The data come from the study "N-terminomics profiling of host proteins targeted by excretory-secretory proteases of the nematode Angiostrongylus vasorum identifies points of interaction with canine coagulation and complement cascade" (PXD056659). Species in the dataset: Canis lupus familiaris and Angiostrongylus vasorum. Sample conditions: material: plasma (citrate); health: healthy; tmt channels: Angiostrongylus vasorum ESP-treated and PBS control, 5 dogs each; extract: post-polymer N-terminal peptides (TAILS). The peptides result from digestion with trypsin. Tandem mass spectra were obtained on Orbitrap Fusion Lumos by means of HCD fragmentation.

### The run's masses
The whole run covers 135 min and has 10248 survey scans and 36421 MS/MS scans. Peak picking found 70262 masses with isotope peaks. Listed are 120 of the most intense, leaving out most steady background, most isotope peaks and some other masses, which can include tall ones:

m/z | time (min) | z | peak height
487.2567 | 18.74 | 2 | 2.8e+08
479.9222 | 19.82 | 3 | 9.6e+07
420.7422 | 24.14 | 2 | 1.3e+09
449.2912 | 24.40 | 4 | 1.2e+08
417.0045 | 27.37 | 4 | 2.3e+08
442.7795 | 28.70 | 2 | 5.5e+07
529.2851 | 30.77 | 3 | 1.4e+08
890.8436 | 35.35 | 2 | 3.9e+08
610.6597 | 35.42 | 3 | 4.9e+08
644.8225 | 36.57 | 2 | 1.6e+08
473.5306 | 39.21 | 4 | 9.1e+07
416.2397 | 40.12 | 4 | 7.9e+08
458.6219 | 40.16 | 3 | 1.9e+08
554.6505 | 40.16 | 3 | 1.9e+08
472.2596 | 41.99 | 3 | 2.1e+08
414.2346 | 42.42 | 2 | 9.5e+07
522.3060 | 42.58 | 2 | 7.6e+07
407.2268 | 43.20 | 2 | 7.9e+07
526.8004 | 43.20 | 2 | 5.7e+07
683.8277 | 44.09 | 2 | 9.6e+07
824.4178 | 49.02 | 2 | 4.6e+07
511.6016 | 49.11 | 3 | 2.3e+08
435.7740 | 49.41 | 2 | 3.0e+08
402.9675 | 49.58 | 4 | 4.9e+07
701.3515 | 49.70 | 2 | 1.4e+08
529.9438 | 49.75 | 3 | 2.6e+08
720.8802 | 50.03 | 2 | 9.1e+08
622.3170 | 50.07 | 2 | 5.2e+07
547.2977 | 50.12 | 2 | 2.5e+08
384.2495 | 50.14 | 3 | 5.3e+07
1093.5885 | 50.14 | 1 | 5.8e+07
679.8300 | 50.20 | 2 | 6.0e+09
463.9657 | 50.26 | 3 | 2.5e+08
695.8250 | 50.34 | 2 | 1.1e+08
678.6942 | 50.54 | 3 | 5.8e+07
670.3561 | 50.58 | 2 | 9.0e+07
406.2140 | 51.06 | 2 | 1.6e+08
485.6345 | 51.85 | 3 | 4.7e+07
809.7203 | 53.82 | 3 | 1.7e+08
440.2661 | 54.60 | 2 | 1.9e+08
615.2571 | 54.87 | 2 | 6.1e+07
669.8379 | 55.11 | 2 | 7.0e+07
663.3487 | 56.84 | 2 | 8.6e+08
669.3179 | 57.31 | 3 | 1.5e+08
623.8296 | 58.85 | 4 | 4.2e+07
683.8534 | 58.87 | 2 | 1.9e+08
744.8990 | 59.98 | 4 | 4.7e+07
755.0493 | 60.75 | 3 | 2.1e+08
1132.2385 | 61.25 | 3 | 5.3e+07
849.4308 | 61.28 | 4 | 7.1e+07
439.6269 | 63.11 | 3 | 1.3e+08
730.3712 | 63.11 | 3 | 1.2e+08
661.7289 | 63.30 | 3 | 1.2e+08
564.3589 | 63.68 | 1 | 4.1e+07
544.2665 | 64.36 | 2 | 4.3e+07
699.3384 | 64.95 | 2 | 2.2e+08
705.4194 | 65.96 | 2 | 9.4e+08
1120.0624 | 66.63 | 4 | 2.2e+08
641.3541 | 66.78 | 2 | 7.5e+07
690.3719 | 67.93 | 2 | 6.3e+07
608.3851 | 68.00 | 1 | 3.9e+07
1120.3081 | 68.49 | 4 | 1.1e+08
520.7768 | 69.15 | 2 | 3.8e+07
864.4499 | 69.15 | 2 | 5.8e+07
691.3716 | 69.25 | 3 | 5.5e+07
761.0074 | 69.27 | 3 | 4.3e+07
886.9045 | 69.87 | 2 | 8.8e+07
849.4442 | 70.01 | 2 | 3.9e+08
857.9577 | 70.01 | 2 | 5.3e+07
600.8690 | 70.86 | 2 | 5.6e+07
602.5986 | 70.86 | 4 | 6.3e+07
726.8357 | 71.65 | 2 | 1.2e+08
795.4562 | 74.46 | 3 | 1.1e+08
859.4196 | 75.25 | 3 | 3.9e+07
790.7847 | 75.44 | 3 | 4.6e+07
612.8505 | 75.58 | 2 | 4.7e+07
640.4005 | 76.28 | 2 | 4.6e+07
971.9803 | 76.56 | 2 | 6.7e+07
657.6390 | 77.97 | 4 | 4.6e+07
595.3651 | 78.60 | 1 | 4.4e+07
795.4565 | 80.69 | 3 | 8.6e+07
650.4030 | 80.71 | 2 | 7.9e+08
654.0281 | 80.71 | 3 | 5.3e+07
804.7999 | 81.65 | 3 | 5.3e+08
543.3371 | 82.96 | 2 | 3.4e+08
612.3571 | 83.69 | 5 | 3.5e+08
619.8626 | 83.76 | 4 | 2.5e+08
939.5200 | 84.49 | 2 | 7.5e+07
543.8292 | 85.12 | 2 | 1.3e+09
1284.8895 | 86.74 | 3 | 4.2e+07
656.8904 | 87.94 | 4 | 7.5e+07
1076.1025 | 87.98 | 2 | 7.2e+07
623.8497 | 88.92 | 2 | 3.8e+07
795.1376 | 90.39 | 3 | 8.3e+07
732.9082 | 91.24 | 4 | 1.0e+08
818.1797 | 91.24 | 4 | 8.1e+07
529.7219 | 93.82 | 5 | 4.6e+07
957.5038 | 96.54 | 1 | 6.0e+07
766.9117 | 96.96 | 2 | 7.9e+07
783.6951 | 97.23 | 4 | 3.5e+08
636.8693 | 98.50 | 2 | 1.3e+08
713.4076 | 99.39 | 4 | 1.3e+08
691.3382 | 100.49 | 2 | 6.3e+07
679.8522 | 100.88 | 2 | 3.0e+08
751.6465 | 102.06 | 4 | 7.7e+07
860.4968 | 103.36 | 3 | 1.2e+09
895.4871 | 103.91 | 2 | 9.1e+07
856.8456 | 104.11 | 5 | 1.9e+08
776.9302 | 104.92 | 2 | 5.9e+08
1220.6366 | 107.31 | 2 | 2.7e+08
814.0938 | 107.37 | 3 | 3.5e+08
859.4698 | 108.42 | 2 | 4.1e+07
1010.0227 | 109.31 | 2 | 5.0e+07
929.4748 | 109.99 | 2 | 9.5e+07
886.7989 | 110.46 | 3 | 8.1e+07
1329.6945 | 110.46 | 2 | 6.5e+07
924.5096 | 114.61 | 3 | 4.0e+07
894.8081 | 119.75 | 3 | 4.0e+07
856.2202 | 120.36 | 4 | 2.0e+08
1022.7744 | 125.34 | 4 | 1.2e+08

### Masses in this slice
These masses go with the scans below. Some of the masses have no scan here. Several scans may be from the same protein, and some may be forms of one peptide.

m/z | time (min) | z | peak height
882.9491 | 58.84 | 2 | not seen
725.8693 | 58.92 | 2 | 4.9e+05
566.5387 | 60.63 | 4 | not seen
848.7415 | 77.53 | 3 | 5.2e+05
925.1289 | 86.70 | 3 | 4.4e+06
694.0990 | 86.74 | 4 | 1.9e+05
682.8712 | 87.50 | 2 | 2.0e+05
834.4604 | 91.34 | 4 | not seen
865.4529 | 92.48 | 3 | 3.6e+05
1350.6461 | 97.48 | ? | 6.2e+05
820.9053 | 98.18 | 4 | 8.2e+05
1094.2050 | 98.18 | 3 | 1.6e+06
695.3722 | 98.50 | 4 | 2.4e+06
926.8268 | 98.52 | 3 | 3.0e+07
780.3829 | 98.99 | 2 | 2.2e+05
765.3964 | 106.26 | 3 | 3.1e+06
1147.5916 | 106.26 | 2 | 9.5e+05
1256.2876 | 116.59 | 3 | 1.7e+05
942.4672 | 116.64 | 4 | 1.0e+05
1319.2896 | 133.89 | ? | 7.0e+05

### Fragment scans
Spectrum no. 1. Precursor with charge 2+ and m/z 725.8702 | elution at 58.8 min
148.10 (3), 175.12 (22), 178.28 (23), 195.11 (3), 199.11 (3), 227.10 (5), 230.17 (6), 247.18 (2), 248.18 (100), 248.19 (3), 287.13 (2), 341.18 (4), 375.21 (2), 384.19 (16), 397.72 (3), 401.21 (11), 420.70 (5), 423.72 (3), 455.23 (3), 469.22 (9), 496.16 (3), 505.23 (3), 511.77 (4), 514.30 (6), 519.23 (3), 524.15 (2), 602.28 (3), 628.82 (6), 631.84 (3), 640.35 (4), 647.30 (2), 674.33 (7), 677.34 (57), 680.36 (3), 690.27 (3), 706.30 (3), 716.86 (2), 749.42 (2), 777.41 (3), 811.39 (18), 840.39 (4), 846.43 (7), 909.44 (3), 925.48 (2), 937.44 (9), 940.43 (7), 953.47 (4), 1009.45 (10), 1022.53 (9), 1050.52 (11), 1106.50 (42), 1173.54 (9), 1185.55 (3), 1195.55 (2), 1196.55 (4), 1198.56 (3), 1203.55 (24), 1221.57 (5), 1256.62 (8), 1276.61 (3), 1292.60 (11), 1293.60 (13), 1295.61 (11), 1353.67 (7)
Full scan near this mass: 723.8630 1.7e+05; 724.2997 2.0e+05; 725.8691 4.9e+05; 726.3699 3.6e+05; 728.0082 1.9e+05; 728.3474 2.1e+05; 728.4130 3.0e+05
Potential peptides:
- [TMT6plex]-PPSEHC[Carbamidomethyl]IPER - 99%
Annotation:
175.12: y1
230.17: whole tag
287.13: y2-NH3
384.19: y3-NH3
401.21: y3
469.22: b6^2+
505.23: y8-H2O^2+
514.30: y4
640.35: b4
674.33: y5
716.86: parent-H2O^2+
749.42: a5
777.41: b5
811.39: y6
909.44: a6
937.44: b6
940.43: y7
1009.45: y8-H2O
1022.53: a7
1050.52: b7
1106.50: y9-H2O
1276.61: b9

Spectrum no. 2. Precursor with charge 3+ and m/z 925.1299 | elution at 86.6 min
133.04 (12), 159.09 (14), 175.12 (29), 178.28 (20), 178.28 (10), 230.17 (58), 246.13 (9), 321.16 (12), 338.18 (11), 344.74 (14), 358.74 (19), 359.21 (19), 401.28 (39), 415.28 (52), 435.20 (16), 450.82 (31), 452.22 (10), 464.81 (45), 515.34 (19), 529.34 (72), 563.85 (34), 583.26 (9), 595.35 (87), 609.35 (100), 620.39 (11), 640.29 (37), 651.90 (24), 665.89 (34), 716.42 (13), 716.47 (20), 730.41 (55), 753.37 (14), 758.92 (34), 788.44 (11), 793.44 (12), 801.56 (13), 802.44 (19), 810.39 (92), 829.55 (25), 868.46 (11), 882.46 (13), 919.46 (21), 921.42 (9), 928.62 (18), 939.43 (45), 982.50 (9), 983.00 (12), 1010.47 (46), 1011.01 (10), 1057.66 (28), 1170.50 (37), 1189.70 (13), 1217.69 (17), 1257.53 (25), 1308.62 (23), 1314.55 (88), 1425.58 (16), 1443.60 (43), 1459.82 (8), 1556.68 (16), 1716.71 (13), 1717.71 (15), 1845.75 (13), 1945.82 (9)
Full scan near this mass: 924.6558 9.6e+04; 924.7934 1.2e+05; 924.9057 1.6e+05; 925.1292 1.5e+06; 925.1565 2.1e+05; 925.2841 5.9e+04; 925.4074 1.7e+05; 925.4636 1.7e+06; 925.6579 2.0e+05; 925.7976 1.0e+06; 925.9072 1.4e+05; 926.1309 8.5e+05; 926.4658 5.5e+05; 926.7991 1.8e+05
Potential peptides:
- [TMT6plex]-EK[TMT6plex]LVEC[Carbamidomethyl]LEGSC[Carbamidomethyl]AEGLGMNYR - 99%
Annotation:
133.04: immonium C(cam)
175.12: y1
230.17: whole tag
321.16: y2-NH3
338.18: y2
358.74: b2^2+
359.21: b1
415.28: b3^2+
435.20: y3-NH3
452.22: y3
464.81: b4^2+
529.34: b5^2+
583.26: y4
609.35: b6^2+
640.29: y5
665.89: b7^2+
716.47: b2
730.41: b8^2+
753.37: y6
758.92: b9^2+
793.44: b10-H2O^2+
801.56: a3
802.44: b10^2+
810.39: y7
829.55: b3
882.46: b11^2+
919.46: parent-NH3^3+
921.42: y8-H2O
928.62: b4
939.43: y8
982.50: b13^2+
983.00: b13^2+ isotope
1010.47: y9
1011.01: b14^2+
1057.66: b5
1170.50: y10
1189.70: a6
1217.69: b6
1257.53: y11
1314.55: y12
1425.58: y13-H2O
1443.60: y13
1459.82: b8
1556.68: y14
1716.71: y15
1717.71: y15 isotope
1845.75: y16

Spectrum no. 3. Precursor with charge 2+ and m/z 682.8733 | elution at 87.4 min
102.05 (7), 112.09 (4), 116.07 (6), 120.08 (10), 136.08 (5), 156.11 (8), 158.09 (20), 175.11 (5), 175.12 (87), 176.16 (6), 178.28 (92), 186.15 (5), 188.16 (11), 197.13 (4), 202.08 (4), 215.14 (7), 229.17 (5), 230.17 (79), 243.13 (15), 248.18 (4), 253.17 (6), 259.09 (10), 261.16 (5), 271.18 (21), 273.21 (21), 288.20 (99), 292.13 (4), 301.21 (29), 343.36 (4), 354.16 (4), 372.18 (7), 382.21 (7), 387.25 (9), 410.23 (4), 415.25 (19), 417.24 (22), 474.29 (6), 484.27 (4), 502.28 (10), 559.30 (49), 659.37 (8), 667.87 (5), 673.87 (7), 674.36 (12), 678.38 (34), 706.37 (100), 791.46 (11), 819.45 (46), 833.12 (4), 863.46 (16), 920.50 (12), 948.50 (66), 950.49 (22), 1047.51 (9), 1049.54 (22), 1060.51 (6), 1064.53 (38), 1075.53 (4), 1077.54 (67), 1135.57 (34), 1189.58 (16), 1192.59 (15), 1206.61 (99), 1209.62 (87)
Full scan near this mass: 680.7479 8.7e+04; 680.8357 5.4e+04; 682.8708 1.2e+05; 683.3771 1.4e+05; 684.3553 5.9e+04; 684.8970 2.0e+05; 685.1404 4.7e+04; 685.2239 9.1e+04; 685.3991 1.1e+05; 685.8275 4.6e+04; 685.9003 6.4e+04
Potential peptides:
- [TMT6plex]-ANSGFLEELR - 99%
Annotation:
102.05: immonium E
112.09: immonium R-NH3
120.08: immonium F
158.09: y1-NH3
175.12: y1
202.08: internal-NS
215.14: internal-LE-CO
230.17: whole tag
243.13: internal-LE
259.09: internal-EE
261.16: internal-FL
271.18: y2-NH3
273.21: a1
288.20: y2
292.13: internal-SGF
301.21: b1
354.16: internal-LEE-H2O
372.18: internal-LEE
387.25: a2
415.25: b2
417.24: y3
474.29: a3
484.27: b3-H2O
502.28: b3
559.30: b4
659.37: y5
673.87: parent-H2O^2+
674.36: parent-NH3^2+
678.38: a5
706.37: b5
791.46: a6
819.45: b6
863.46: y7
920.50: a7
948.50: b7
950.49: y8
1047.51: y9-NH3
1049.54: a8
1060.51: b8-NH3
1064.53: y9
1077.54: b8

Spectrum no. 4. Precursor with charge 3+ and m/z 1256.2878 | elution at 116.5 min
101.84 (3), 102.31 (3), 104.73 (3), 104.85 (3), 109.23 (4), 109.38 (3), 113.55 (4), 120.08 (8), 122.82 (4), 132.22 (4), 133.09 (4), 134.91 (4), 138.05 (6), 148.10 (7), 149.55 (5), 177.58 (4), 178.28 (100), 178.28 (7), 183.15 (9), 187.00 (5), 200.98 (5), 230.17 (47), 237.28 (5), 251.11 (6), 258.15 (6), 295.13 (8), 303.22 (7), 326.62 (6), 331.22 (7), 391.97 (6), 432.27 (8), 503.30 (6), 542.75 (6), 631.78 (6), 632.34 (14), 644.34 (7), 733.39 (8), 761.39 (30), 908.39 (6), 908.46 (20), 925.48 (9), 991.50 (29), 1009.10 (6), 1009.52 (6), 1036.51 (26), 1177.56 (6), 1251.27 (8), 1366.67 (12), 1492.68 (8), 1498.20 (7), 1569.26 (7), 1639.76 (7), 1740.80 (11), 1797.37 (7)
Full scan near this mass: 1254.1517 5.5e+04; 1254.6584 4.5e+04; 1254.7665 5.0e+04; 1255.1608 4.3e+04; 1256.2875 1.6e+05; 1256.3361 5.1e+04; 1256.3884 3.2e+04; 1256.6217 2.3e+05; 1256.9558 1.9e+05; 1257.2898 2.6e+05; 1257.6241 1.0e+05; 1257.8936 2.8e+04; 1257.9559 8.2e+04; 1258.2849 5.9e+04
Potential peptides:
- [TMT6plex]-TTAEEFQPFFNEK[TMT6plex]TFGAGEADC[Carbamidomethyl]GLRPLFE - 90%
Annotation:
120.08: immonium F
230.17: whole tag
295.13: y2
303.22: a1
331.22: b1
432.27: b2
503.30: b3
632.34: b4
644.34: y5-NH3
733.39: a5
761.39: b5
908.46: b6
991.50: y8
1036.51: b7
1177.56: y10

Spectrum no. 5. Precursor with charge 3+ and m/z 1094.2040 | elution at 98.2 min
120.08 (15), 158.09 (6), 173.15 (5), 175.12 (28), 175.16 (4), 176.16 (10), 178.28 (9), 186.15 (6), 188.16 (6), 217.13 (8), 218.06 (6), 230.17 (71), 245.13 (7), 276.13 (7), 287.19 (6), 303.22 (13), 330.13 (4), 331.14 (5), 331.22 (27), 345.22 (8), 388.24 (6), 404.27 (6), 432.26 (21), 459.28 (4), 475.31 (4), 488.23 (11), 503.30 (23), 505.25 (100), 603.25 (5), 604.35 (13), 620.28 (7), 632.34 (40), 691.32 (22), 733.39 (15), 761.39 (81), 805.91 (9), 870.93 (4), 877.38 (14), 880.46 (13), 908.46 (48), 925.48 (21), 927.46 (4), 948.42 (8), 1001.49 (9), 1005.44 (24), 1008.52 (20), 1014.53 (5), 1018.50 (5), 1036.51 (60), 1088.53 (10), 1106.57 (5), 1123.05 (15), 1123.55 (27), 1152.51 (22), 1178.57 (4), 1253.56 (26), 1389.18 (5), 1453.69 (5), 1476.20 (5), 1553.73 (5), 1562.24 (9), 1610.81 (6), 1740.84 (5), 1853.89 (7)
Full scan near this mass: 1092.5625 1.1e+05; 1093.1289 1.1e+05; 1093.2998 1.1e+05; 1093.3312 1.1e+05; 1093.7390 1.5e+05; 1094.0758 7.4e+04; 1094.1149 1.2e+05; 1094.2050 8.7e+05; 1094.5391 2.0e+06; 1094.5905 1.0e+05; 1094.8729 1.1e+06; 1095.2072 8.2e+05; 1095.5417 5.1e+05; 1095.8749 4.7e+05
Relative to scan 4, the neutral mass is about 486.25 Da lighter. The peaks in common include that scan's b1, b2, b3, b4, b5, b6 and b7. Shifted by that mass: that scan's y8 to 505.25 (y4 here), y10 to 691.32 (y6 here).
Potential peptides:
- [TMT6plex]-TTAEEFQPFFNEK[TMT6plex]TFGAGEADC[Carbamidomethyl]GLR - 99%
Annotation:
120.08: immonium F
158.09: y1-NH3
175.12: y1
217.13: internal-PF-CO
218.06: internal-C[Carbamidomethyl]G
230.17: whole tag
245.13: internal-PF
276.13: internal-FQ
303.22: a1
330.13: internal-AEE
331.14: internal-C[Carbamidomethyl]GL
331.22: b1
345.22: y3
404.27: a2
432.26: b2
475.31: a3
488.23: y4-NH3
503.30: b3
505.25: y4
603.25: y5-NH3
604.35: a4
620.28: y5
632.34: b4
691.32: y6
733.39: a5
761.39: b5
805.91: y13^2+
877.38: y8
880.46: a6
908.46: b6
927.46: y15^2+
948.42: y9
1005.44: y10
1008.52: a7
1014.53: b13^2+
1018.50: b7-H2O
1036.51: b7
1088.53: parent-NH3^3+
1123.05: y18^2+
1123.55: y18^2+ isotope
1152.51: y11
1178.57: y19-NH3^2+
1253.56: y12
1610.81: y13
1853.89: y15

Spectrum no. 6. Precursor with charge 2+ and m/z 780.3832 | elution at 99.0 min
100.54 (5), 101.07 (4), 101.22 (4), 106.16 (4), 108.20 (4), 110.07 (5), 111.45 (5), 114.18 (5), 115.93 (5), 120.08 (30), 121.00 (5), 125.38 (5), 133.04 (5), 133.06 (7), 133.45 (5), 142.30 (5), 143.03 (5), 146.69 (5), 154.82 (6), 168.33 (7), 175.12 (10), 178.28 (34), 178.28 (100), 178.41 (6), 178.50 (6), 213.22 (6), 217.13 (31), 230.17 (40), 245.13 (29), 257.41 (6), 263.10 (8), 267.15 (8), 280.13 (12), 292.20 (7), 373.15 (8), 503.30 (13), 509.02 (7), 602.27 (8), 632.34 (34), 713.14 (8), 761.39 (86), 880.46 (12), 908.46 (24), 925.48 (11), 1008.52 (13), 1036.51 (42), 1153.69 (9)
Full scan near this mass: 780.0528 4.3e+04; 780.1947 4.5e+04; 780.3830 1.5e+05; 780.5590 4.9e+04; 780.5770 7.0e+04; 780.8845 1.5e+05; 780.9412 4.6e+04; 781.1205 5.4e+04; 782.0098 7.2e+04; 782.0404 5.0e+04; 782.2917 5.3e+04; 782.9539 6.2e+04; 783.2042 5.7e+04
Against scan 5, this peptide measures about 1720.84 Da lighter. The peaks in common include scan 5's b3, b4, b5, b6 and b7. Shifted by that mass: that scan's y15 to 133.06 (y1 here).
Potential peptides:
- [TMT6plex]-TTAEEFQPFFN - 99%
Annotation:
101.07: immonium Q
120.08: immonium F
133.06: y1
230.17: whole tag
263.10: y2-NH3
280.13: y2
503.30: b3
632.34: b4
761.39: b5
880.46: a6
908.46: b6
1008.52: a7
1036.51: b7

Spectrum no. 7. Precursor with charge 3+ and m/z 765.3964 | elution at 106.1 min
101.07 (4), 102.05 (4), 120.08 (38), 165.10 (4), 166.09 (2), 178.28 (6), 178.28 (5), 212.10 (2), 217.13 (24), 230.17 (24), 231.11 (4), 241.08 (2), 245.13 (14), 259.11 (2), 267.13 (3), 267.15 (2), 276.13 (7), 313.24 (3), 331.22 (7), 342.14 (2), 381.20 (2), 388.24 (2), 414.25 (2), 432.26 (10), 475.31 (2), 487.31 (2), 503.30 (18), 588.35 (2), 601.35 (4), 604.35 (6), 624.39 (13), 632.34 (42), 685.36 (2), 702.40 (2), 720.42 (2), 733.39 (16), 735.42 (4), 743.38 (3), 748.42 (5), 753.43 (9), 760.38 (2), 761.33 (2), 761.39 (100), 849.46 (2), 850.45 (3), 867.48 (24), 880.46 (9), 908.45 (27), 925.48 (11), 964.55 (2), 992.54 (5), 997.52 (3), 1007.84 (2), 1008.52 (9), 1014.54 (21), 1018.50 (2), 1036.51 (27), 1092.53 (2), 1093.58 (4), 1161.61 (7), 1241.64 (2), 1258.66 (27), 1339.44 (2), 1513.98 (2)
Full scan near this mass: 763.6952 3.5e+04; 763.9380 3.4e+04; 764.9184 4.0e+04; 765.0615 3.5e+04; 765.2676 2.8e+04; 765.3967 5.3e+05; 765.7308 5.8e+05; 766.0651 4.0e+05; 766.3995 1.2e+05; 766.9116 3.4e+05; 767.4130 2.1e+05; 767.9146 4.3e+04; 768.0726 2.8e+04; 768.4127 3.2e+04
Compared with scan 6, this peptide measures about 734.42 Da heavier. Recurring here: that scan's b3, b4, b5, b6 and b7. Moved by the same mass: scan 6's y1 to 867.48 (y5 here), y2 to 1014.54 (y6 here).
Potential peptides:
- [TMT6plex]-TTAEEFQPFFNEK[TMT6plex]TF - 99%
Annotation:
101.07: immonium Q
102.05: immonium E
120.08: immonium F
166.09: y1
217.13: internal-PF-CO
230.17: whole tag
245.13: internal-PF
267.13: y2
276.13: internal-FQ
331.22: b1
414.25: b2-H2O
432.26: b2
475.31: a3
487.31: internal-EK[TMT6plex]
503.30: b3
588.35: internal-EK[TMT6plex]T
601.35: internal-NEK[TMT6plex]
604.35: a4
624.39: y3
632.34: b4
702.40: internal-NEK[TMT6plex]T
733.39: a5
735.42: y4-H2O
743.38: b5-H2O
748.42: internal-FNEK[TMT6plex]
753.43: y4
761.39: b5
849.46: y5-H2O
850.45: y5-NH3
867.48: y5
880.46: a6
908.45: b6
992.54: internal-PFFNEK[TMT6plex]
997.52: y6-NH3
1008.52: a7
1014.54: y6
1018.50: b7-H2O
1036.51: b7
1161.61: y7
1241.64: y8-NH3
1258.66: y8

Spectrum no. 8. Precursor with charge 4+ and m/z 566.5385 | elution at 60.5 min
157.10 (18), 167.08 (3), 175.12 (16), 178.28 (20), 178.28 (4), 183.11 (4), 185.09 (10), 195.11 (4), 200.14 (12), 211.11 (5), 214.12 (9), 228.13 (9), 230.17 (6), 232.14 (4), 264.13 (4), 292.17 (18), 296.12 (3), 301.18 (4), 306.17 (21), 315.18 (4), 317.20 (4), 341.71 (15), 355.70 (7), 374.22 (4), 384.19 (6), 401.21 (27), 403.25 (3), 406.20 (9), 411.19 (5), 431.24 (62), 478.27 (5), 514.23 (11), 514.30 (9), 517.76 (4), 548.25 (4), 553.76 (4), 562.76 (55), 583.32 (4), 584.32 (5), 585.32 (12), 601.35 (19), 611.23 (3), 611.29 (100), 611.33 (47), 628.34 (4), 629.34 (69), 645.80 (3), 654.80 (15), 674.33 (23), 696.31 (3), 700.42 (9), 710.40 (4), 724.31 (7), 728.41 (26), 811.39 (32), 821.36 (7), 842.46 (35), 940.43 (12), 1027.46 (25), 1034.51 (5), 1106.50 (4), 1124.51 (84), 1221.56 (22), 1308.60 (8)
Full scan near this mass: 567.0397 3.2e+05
Against scan 1, this peptide measures about 812.40 Da heavier. Recurring here: scan 1's y1, y3, y4, y5, y6 and y7.
Potential peptides:
- [TMT6plex]-SGGPTVNLSPPSEHC[Carbamidomethyl]IPER - 99%
Annotation:
157.10: internal-SP-CO
167.08: internal-SP-H2O
175.12: y1
185.09: internal-SP
195.11: internal-PP
200.14: internal-NL-CO
214.12: internal-VN
228.13: internal-NL
230.17: whole tag
317.20: b1
374.22: b2
384.19: y3-NH3
401.21: y3
403.25: a3
406.20: y6^2+
411.19: internal-PPSE
431.24: b3
514.23: y8^2+
514.30: y4
548.25: internal-PPSEH
553.76: y9-H2O^2+
562.76: y9^2+
601.35: a5
611.23: internal-PSEHC[Carbamidomethyl]
611.29: y10^2+
611.33: b5-H2O
629.34: b5
645.80: y11-H2O^2+
654.80: y11^2+
674.33: y5
700.42: a6
710.40: b6-H2O
724.31: internal-PSEHC[Carbamidomethyl]I
728.41: b6
811.39: y6
842.46: b7
940.43: y7
1027.46: y8
1106.50: y9-H2O
1124.51: y9
1221.56: y10
1308.60: y11

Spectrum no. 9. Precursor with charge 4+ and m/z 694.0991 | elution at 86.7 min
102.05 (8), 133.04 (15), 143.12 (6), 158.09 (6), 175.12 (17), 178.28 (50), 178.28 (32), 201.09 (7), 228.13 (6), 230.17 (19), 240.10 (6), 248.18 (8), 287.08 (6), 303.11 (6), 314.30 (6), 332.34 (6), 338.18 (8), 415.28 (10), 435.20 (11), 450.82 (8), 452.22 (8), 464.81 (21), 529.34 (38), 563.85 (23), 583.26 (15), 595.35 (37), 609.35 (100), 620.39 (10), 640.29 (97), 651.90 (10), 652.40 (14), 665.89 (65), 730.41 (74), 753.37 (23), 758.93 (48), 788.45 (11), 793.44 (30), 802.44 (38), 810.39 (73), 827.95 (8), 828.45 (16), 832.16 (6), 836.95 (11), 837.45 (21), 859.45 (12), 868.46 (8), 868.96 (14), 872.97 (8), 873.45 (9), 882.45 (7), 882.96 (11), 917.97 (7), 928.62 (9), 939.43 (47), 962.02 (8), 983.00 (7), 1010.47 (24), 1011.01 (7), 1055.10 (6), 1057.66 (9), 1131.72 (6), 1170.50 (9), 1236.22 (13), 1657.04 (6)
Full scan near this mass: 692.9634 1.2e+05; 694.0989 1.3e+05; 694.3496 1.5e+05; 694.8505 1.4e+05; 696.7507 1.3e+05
Same neutral mass as scan 2, in a different charge state and at about the same time. Shared peaks include scan 2's y3, y4, y5, y6, y7, y8, y9 and y10.
Potential peptides:
- [TMT6plex]-EK[TMT6plex]LVEC[Carbamidomethyl]LEGSC[Carbamidomethyl]AEGLGMNYR - 98%
Annotation:
102.05: immonium E
133.04: immonium C(cam)
158.09: y1-NH3
175.12: y1
201.09: internal-AE
228.13: internal-GLG
230.17: whole tag
303.11: internal-GMN
338.18: y2
415.28: b3^2+
435.20: y3-NH3
452.22: y3
464.81: b4^2+
529.34: b5^2+
583.26: y4
609.35: b6^2+
640.29: y5
665.89: b7^2+
730.41: b8^2+
753.37: y6
758.93: b9^2+
793.44: b10-H2O^2+
802.44: b10^2+
810.39: y7
873.45: b11-H2O^2+
882.45: b11^2+
882.96: b11^2+ isotope
917.97: b12^2+
928.62: b4
939.43: y8
1010.47: y9
1011.01: b14^2+
1057.66: b5
1170.50: y10

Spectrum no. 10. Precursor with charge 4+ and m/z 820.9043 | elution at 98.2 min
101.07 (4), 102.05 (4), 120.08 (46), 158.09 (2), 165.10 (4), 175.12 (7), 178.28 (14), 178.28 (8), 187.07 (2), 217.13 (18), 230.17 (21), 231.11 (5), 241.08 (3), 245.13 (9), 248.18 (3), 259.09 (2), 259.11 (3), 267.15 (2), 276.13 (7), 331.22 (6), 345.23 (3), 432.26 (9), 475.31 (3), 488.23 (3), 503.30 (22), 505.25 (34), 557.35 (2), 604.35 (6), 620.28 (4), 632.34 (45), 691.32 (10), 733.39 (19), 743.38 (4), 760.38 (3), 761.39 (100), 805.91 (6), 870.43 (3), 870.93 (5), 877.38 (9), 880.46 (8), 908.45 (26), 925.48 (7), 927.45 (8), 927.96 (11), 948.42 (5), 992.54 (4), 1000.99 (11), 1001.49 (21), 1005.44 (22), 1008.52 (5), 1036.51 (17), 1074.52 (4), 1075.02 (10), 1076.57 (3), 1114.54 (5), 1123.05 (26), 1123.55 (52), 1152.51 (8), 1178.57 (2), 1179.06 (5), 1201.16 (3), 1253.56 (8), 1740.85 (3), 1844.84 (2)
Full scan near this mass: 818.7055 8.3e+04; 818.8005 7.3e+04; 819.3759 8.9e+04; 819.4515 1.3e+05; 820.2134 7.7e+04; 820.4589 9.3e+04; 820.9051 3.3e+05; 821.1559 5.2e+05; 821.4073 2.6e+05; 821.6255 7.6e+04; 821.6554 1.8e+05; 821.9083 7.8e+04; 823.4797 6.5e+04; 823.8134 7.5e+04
Same neutral mass as scan 5, in a different charge state and at about the same time. Shared peaks include scan 5's y8, y9, y10, y11, y12, y13^2+, y15^2+ and y18^2+.
Potential peptides:
- [TMT6plex]-TTAEEFQPFFNEK[TMT6plex]TFGAGEADC[Carbamidomethyl]GLR - 99%
Annotation:
101.07: immonium Q
102.05: immonium E
120.08: immonium F
158.09: y1-NH3
175.12: y1
187.07: internal-GE
217.13: internal-PF-CO
230.17: whole tag
241.08: internal-EE-H2O
245.13: internal-PF
259.09: internal-EE
276.13: internal-FQ
331.22: b1
345.23: y3
432.26: b2
475.31: a3
488.23: y4-NH3
503.30: b3
505.25: y4
604.35: a4
620.28: y5
632.34: b4
691.32: y6
733.39: a5
743.38: b5-H2O
761.39: b5
805.91: y13^2+
870.43: y14^2+
870.93: y14^2+ isotope
877.38: y8
880.46: a6
908.45: b6
927.45: y15^2+
927.96: y15^2+ isotope
948.42: y9
992.54: internal-PFFNEK[TMT6plex]
1000.99: y16^2+
1001.49: y16^2+ isotope
1005.44: y10
1008.52: a7
1036.51: b7
1074.52: y17^2+
1114.54: y18-NH3^2+
1123.05: y18^2+
1123.55: y18^2+ isotope
1152.51: y11
1178.57: y19-NH3^2+
1179.06: y19-NH3^2+ isotope
1253.56: y12

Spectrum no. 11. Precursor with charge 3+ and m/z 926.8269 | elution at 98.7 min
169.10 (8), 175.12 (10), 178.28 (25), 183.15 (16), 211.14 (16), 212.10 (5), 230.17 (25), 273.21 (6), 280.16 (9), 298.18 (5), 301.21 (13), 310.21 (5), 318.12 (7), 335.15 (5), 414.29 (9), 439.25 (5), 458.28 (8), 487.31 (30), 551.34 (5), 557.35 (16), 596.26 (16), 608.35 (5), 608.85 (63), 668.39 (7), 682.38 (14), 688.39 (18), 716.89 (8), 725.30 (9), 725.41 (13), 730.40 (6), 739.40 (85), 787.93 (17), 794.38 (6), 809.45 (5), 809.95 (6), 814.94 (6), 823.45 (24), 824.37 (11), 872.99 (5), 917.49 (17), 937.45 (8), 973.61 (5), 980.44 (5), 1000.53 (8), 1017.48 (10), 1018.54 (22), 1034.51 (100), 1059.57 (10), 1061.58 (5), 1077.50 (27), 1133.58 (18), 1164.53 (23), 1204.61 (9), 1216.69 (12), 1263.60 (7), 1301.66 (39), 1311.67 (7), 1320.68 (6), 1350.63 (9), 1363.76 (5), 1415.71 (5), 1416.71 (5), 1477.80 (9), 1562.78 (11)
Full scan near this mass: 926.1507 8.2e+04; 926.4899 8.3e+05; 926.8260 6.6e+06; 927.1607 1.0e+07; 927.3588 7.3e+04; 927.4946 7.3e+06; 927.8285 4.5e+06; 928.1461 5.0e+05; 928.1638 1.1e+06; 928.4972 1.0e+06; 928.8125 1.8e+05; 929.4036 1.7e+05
Potential peptides:
- [TMT6plex]-ALSK[TMT6plex]DQDFNPAVPLVENFC[Carbamidomethyl]R - 99%
Annotation:
169.10: internal-PA
175.12: y1
183.15: internal-PL-CO
211.14: internal-PL
212.10: internal-NP
230.17: whole tag
273.21: a1
301.21: b1
310.21: internal-VPL
318.12: y2-NH3
335.15: y2
414.29: b2
439.25: internal-PLVE
487.31: b5^2+
551.34: b6^2+
596.26: y4
608.85: b7^2+
682.38: b8^2+
725.30: y5
730.40: b9-H2O^2+
739.40: b9^2+
787.93: b10^2+
814.94: b11-NH3^2+
823.45: b11^2+
824.37: y6
872.99: b12^2+
937.45: y7
973.61: b5
1017.48: y8-NH3
1034.51: y8
1133.58: y9
1204.61: y10
1216.69: b7
1301.66: y11
1363.76: b8
1415.71: y12
1416.71: y12 isotope
1477.80: b9
1562.78: y13

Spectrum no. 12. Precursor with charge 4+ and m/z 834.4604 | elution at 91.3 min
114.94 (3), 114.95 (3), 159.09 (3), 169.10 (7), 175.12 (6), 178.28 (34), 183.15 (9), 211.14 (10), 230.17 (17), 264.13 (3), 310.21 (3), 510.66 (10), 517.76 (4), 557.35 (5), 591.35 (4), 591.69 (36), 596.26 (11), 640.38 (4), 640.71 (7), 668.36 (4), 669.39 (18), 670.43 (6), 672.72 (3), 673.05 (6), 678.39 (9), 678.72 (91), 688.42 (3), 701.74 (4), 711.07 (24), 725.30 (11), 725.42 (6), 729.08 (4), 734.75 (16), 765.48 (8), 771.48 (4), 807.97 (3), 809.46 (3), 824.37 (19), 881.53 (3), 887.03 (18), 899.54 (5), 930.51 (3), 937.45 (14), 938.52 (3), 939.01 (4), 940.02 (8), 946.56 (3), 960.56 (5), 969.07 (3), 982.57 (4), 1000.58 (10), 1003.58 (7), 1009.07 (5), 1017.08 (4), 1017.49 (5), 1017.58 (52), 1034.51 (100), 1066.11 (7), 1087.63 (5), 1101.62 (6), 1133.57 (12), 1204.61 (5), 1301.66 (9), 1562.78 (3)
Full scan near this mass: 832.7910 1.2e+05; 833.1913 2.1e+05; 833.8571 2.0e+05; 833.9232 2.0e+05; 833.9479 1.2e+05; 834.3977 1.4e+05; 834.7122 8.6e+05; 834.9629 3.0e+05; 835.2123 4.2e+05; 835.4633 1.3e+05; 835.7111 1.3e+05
Against scan 11, the neutral mass is about 556.35 Da heavier. Shared peaks include scan 11's y5, y6, y7, y8, y9, y10, y11 and y13. Shifted by that mass, divided by the ion's charge: that scan's b5^2+ to 765.48 (b8^2+ here), b7^2+ to 887.03 (b10^2+ here), b8^2+ to 960.56 (b11^2+ here), b9^2+ to 1017.58 (b12^2+ here), b10^2+ to 1066.11 (b13^2+ here).
Potential peptides:
- [TMT6plex]-QAK[TMT6plex]ALSK[TMT6plex]DQDFNPAVPLVENFC[Carbamidomethyl]R - 99%
Annotation:
169.10: internal-PA
175.12: y1
183.15: internal-PL-CO
211.14: internal-PL
230.17: whole tag
310.21: internal-VPL
510.66: b8^3+
517.76: y8^2+
591.69: b10^3+
596.26: y4
640.71: b11^3+
678.72: b12^3+
711.07: b13^3+
725.30: y5
734.75: b14^3+
765.48: b8^2+
824.37: y6
887.03: b10^2+
937.45: y7
960.56: b11^2+
1009.07: b12-NH3^2+
1017.49: y8-NH3
1017.58: b12^2+
1034.51: y8
1066.11: b13^2+
1101.62: b14^2+
1133.57: y9
1204.61: y10
1301.66: y11
1562.78: y13

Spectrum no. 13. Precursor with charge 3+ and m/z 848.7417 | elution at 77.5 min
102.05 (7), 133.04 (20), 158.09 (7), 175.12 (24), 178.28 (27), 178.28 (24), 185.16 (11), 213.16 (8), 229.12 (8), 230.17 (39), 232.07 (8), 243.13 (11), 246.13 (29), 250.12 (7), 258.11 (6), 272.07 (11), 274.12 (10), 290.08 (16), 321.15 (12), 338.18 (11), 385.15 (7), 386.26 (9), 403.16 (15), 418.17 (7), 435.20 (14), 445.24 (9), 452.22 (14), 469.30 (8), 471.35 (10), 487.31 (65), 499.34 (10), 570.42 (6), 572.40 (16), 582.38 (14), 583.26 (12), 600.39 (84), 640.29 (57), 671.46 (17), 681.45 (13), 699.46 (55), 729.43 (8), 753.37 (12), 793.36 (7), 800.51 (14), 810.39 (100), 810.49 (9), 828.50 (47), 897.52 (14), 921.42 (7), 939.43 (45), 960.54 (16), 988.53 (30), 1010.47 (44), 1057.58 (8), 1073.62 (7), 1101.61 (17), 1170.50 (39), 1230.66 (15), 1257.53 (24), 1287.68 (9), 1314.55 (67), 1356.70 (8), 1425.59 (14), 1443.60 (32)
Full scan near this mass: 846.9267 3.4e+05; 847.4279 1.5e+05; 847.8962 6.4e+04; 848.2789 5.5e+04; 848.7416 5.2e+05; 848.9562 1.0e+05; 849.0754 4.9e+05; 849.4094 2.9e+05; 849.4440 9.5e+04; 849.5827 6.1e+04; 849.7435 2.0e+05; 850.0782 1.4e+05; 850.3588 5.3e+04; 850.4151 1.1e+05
Against scan 9, this peptide measures about 229.16 Da lighter. Shared peaks include that scan's y3, y4, y5, y6, y7, y8, y9 and y10. Moved by the same mass: scan 9's b4 to 699.46, b5 to 828.50.
Potential peptides:
- EK[TMT6plex]LVEC[Carbamidomethyl]LEGSC[Carbamidomethyl]AEGLGMNYR - 99%
Annotation:
102.05: a1
133.04: immonium C(cam)
158.09: y1-NH3
175.12: y1
185.16: internal-LV-CO
213.16: internal-LV
229.12: internal-VE
230.17: whole tag
232.07: internal-C[Carbamidomethyl]A
243.13: internal-LE
246.13: internal-C[Carbamidomethyl]L-CO
258.11: internal-AEG
272.07: internal-EC[Carbamidomethyl]-H2O
274.12: internal-C[Carbamidomethyl]L
290.08: internal-EC[Carbamidomethyl]
321.15: y2-NH3
338.18: y2
385.15: internal-EC[Carbamidomethyl]L-H2O
403.16: internal-EC[Carbamidomethyl]L
435.20: y3-NH3
452.22: y3
469.30: b2-H2O
471.35: internal-K[TMT6plex]L
487.31: b2
570.42: internal-K[TMT6plex]LV
572.40: a3
582.38: b3-H2O
583.26: y4
600.39: b3
640.29: y5
671.46: a4
681.45: b4-H2O
699.46: b4
753.37: y6
793.36: y7-NH3
800.51: a5
810.39: y7
810.49: b5-H2O
828.50: b5
921.42: y8-H2O
939.43: y8
960.54: a6
988.53: b6
1010.47: y9
1073.62: a7
1101.61: b7
1170.50: y10
1230.66: b8
1257.53: y11
1287.68: b9
1314.55: y12
1356.70: b10-H2O
1425.59: y13-H2O
1443.60: y13

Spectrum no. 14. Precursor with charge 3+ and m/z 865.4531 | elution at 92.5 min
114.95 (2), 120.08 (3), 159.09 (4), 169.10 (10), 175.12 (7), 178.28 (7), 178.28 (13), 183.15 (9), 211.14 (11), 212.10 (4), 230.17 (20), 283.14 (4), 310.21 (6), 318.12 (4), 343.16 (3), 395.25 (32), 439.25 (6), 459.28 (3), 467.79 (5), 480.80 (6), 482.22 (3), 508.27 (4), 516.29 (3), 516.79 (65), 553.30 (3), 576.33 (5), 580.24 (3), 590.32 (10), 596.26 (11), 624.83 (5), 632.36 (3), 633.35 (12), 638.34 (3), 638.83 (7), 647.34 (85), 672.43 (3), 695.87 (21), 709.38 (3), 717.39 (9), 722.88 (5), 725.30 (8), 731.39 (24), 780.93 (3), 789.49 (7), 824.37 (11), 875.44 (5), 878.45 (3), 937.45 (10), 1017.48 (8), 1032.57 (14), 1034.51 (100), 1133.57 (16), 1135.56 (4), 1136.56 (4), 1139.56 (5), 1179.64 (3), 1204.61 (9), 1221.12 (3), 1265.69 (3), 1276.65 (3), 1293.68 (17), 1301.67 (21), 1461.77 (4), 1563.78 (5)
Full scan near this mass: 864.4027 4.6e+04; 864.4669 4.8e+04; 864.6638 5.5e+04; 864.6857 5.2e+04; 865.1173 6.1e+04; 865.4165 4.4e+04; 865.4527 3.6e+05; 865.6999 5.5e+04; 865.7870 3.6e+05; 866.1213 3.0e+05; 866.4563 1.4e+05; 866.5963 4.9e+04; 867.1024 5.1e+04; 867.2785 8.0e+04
Against scan 11, the neutral mass is about 184.12 Da lighter. Recurring here: scan 11's y4, y5, y6, y7, y8, y9, y10 and y11. Shifted by that mass, divided by the ion's charge: scan 11's b5 to 789.49 (b3 here), b5^2+ to 395.25 (b3^2+ here), b6^2+ to 459.28 (b4^2+ here), b7 to 1032.57 (b5 here), b7^2+ to 516.79 (b5^2+ here).
Potential peptides:
- [TMT6plex]-SK[TMT6plex]DQDFNPAVPLVENFC[Carbamidomethyl]R - 99%
Annotation:
120.08: immonium F
169.10: internal-PA
175.12: y1
183.15: internal-PL-CO
211.14: internal-PL
212.10: internal-NP
230.17: whole tag
283.14: internal-NPA
310.21: internal-VPL
318.12: y2-NH3
343.16: internal-VEN
395.25: b3^2+
439.25: internal-PLVE
459.28: b4^2+
482.22: y3
508.27: b5-NH3^2+
516.79: b5^2+
553.30: internal-PLVEN
590.32: b6^2+
596.26: y4
638.34: b7-H2O^2+
638.83: b7-NH3^2+
647.34: b7^2+
695.87: b8^2+
722.88: b9-NH3^2+
725.30: y5
731.39: b9^2+
780.93: b10^2+
789.49: b3
824.37: y6
937.45: y7
1017.48: y8-NH3
1032.57: b5
1034.51: y8
1133.57: y9
1179.64: b6
1204.61: y10
1265.69: a7
1276.65: b7-NH3
1293.68: b7
1301.67: y11
1461.77: b9

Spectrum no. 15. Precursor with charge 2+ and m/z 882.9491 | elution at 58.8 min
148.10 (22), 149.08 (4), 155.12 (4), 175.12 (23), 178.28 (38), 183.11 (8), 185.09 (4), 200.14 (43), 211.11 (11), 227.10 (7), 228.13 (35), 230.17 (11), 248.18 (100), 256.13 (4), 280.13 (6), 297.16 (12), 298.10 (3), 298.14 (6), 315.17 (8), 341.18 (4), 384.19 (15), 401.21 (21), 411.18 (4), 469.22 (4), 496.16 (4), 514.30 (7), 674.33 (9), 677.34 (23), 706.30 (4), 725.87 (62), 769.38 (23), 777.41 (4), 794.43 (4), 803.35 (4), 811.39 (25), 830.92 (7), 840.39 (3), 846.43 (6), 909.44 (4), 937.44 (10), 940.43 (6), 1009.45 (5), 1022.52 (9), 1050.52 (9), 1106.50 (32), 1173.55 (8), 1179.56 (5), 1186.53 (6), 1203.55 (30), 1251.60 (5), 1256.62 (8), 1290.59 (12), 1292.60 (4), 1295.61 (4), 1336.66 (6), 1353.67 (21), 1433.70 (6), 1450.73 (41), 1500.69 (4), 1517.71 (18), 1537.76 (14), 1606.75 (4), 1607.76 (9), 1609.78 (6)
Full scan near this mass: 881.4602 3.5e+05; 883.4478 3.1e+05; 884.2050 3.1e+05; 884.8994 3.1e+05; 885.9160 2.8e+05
Against scan 1, this peptide measures about 314.16 Da heavier. Shared peaks include scan 1's y1, y3, y4, y5, y6 and y7. Moved by the same mass: scan 1's b6 to 1251.60 (b9 here).
Potential peptides:
- [TMT6plex]-NLSPPSEHC[Carbamidomethyl]IPER - 99%
Annotation:
175.12: y1
230.17: whole tag
384.19: y3-NH3
401.21: y3
411.18: internal-HC[Carbamidomethyl]I
514.30: y4
674.33: y5
811.39: y6
940.43: y7
1009.45: y8-H2O
1106.50: y9-H2O
1203.55: y10-H2O
1251.60: b9
1290.59: y11-H2O

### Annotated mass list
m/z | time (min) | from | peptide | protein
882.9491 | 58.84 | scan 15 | [TMT6plex]-NLSPPSEHC[Carbamidomethyl]IPER | Prothrombin (A0A8C0PX10)
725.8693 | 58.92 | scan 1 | [TMT6plex]-PPSEHC[Carbamidomethyl]IPER | Prothrombin (A0A8C0PX10)
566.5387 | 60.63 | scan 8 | [TMT6plex]-SGGPTVNLSPPSEHC[Carbamidomethyl]IPER | Prothrombin (A0A8C0PX10)
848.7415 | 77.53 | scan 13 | EK[TMT6plex]LVEC[Carbamidomethyl]LEGSC[Carbamidomethyl]AEGLGMNYR | Prothrombin (A0A8C0PX10)
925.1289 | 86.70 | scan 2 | [TMT6plex]-EK[TMT6plex]LVEC[Carbamidomethyl]LEGSC[Carbamidomethyl]AEGLGMNYR | Prothrombin (A0A8C0PX10)
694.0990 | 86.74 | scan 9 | [TMT6plex]-EK[TMT6plex]LVEC[Carbamidomethyl]LEGSC[Carbamidomethyl]AEGLGMNYR | Prothrombin (A0A8C0PX10)
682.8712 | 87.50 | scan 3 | [TMT6plex]-ANSGFLEELR | Prothrombin (A0A8C0PX10)
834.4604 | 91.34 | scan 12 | [TMT6plex]-QAK[TMT6plex]ALSK[TMT6plex]DQDFNPAVPLVENFC[Carbamidomethyl]R | Prothrombin (A0A8C0PX10)
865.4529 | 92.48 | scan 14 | [TMT6plex]-SK[TMT6plex]DQDFNPAVPLVENFC[Carbamidomethyl]R | Prothrombin (A0A8C0PX10)
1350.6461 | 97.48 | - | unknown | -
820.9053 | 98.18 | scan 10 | [TMT6plex]-TTAEEFQPFFNEK[TMT6plex]TFGAGEADC[Carbamidomethyl]GLR | Prothrombin (A0A8C0PX10)
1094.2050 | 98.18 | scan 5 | [TMT6plex]-TTAEEFQPFFNEK[TMT6plex]TFGAGEADC[Carbamidomethyl]GLR | Prothrombin (A0A8C0PX10)
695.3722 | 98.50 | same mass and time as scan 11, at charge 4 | [TMT6plex]-ALSK[TMT6plex]DQDFNPAVPLVENFC[Carbamidomethyl]R | Prothrombin (A0A8C0PX10)
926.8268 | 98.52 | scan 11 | [TMT6plex]-ALSK[TMT6plex]DQDFNPAVPLVENFC[Carbamidomethyl]R | Prothrombin (A0A8C0PX10)
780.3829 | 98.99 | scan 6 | [TMT6plex]-TTAEEFQPFFN | Prothrombin (A0A8C0PX10)
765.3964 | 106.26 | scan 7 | [TMT6plex]-TTAEEFQPFFNEK[TMT6plex]TF | Prothrombin (A0A8C0PX10)
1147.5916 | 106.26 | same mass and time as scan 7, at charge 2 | [TMT6plex]-TTAEEFQPFFNEK[TMT6plex]TF | Prothrombin (A0A8C0PX10)
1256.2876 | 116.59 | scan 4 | [TMT6plex]-TTAEEFQPFFNEK[TMT6plex]TFGAGEADC[Carbamidomethyl]GLRPLFE | Prothrombin (A0A8C0PX10)
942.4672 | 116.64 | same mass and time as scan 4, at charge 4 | [TMT6plex]-TTAEEFQPFFNEK[TMT6plex]TFGAGEADC[Carbamidomethyl]GLRPLFE | Prothrombin (A0A8C0PX10)
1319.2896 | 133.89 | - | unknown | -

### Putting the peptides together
- Scans 1, 2, 3, 4, 5, 6, 7, 8, 9, 10, 11, 12, 13, 14 and 15: 12 peptides of Prothrombin (F2, A0A8C0PX10, Canis lupus). These scans cover residues 42-51, 97-116, 199-217, 241-263 and 314-342 of its 621 residues.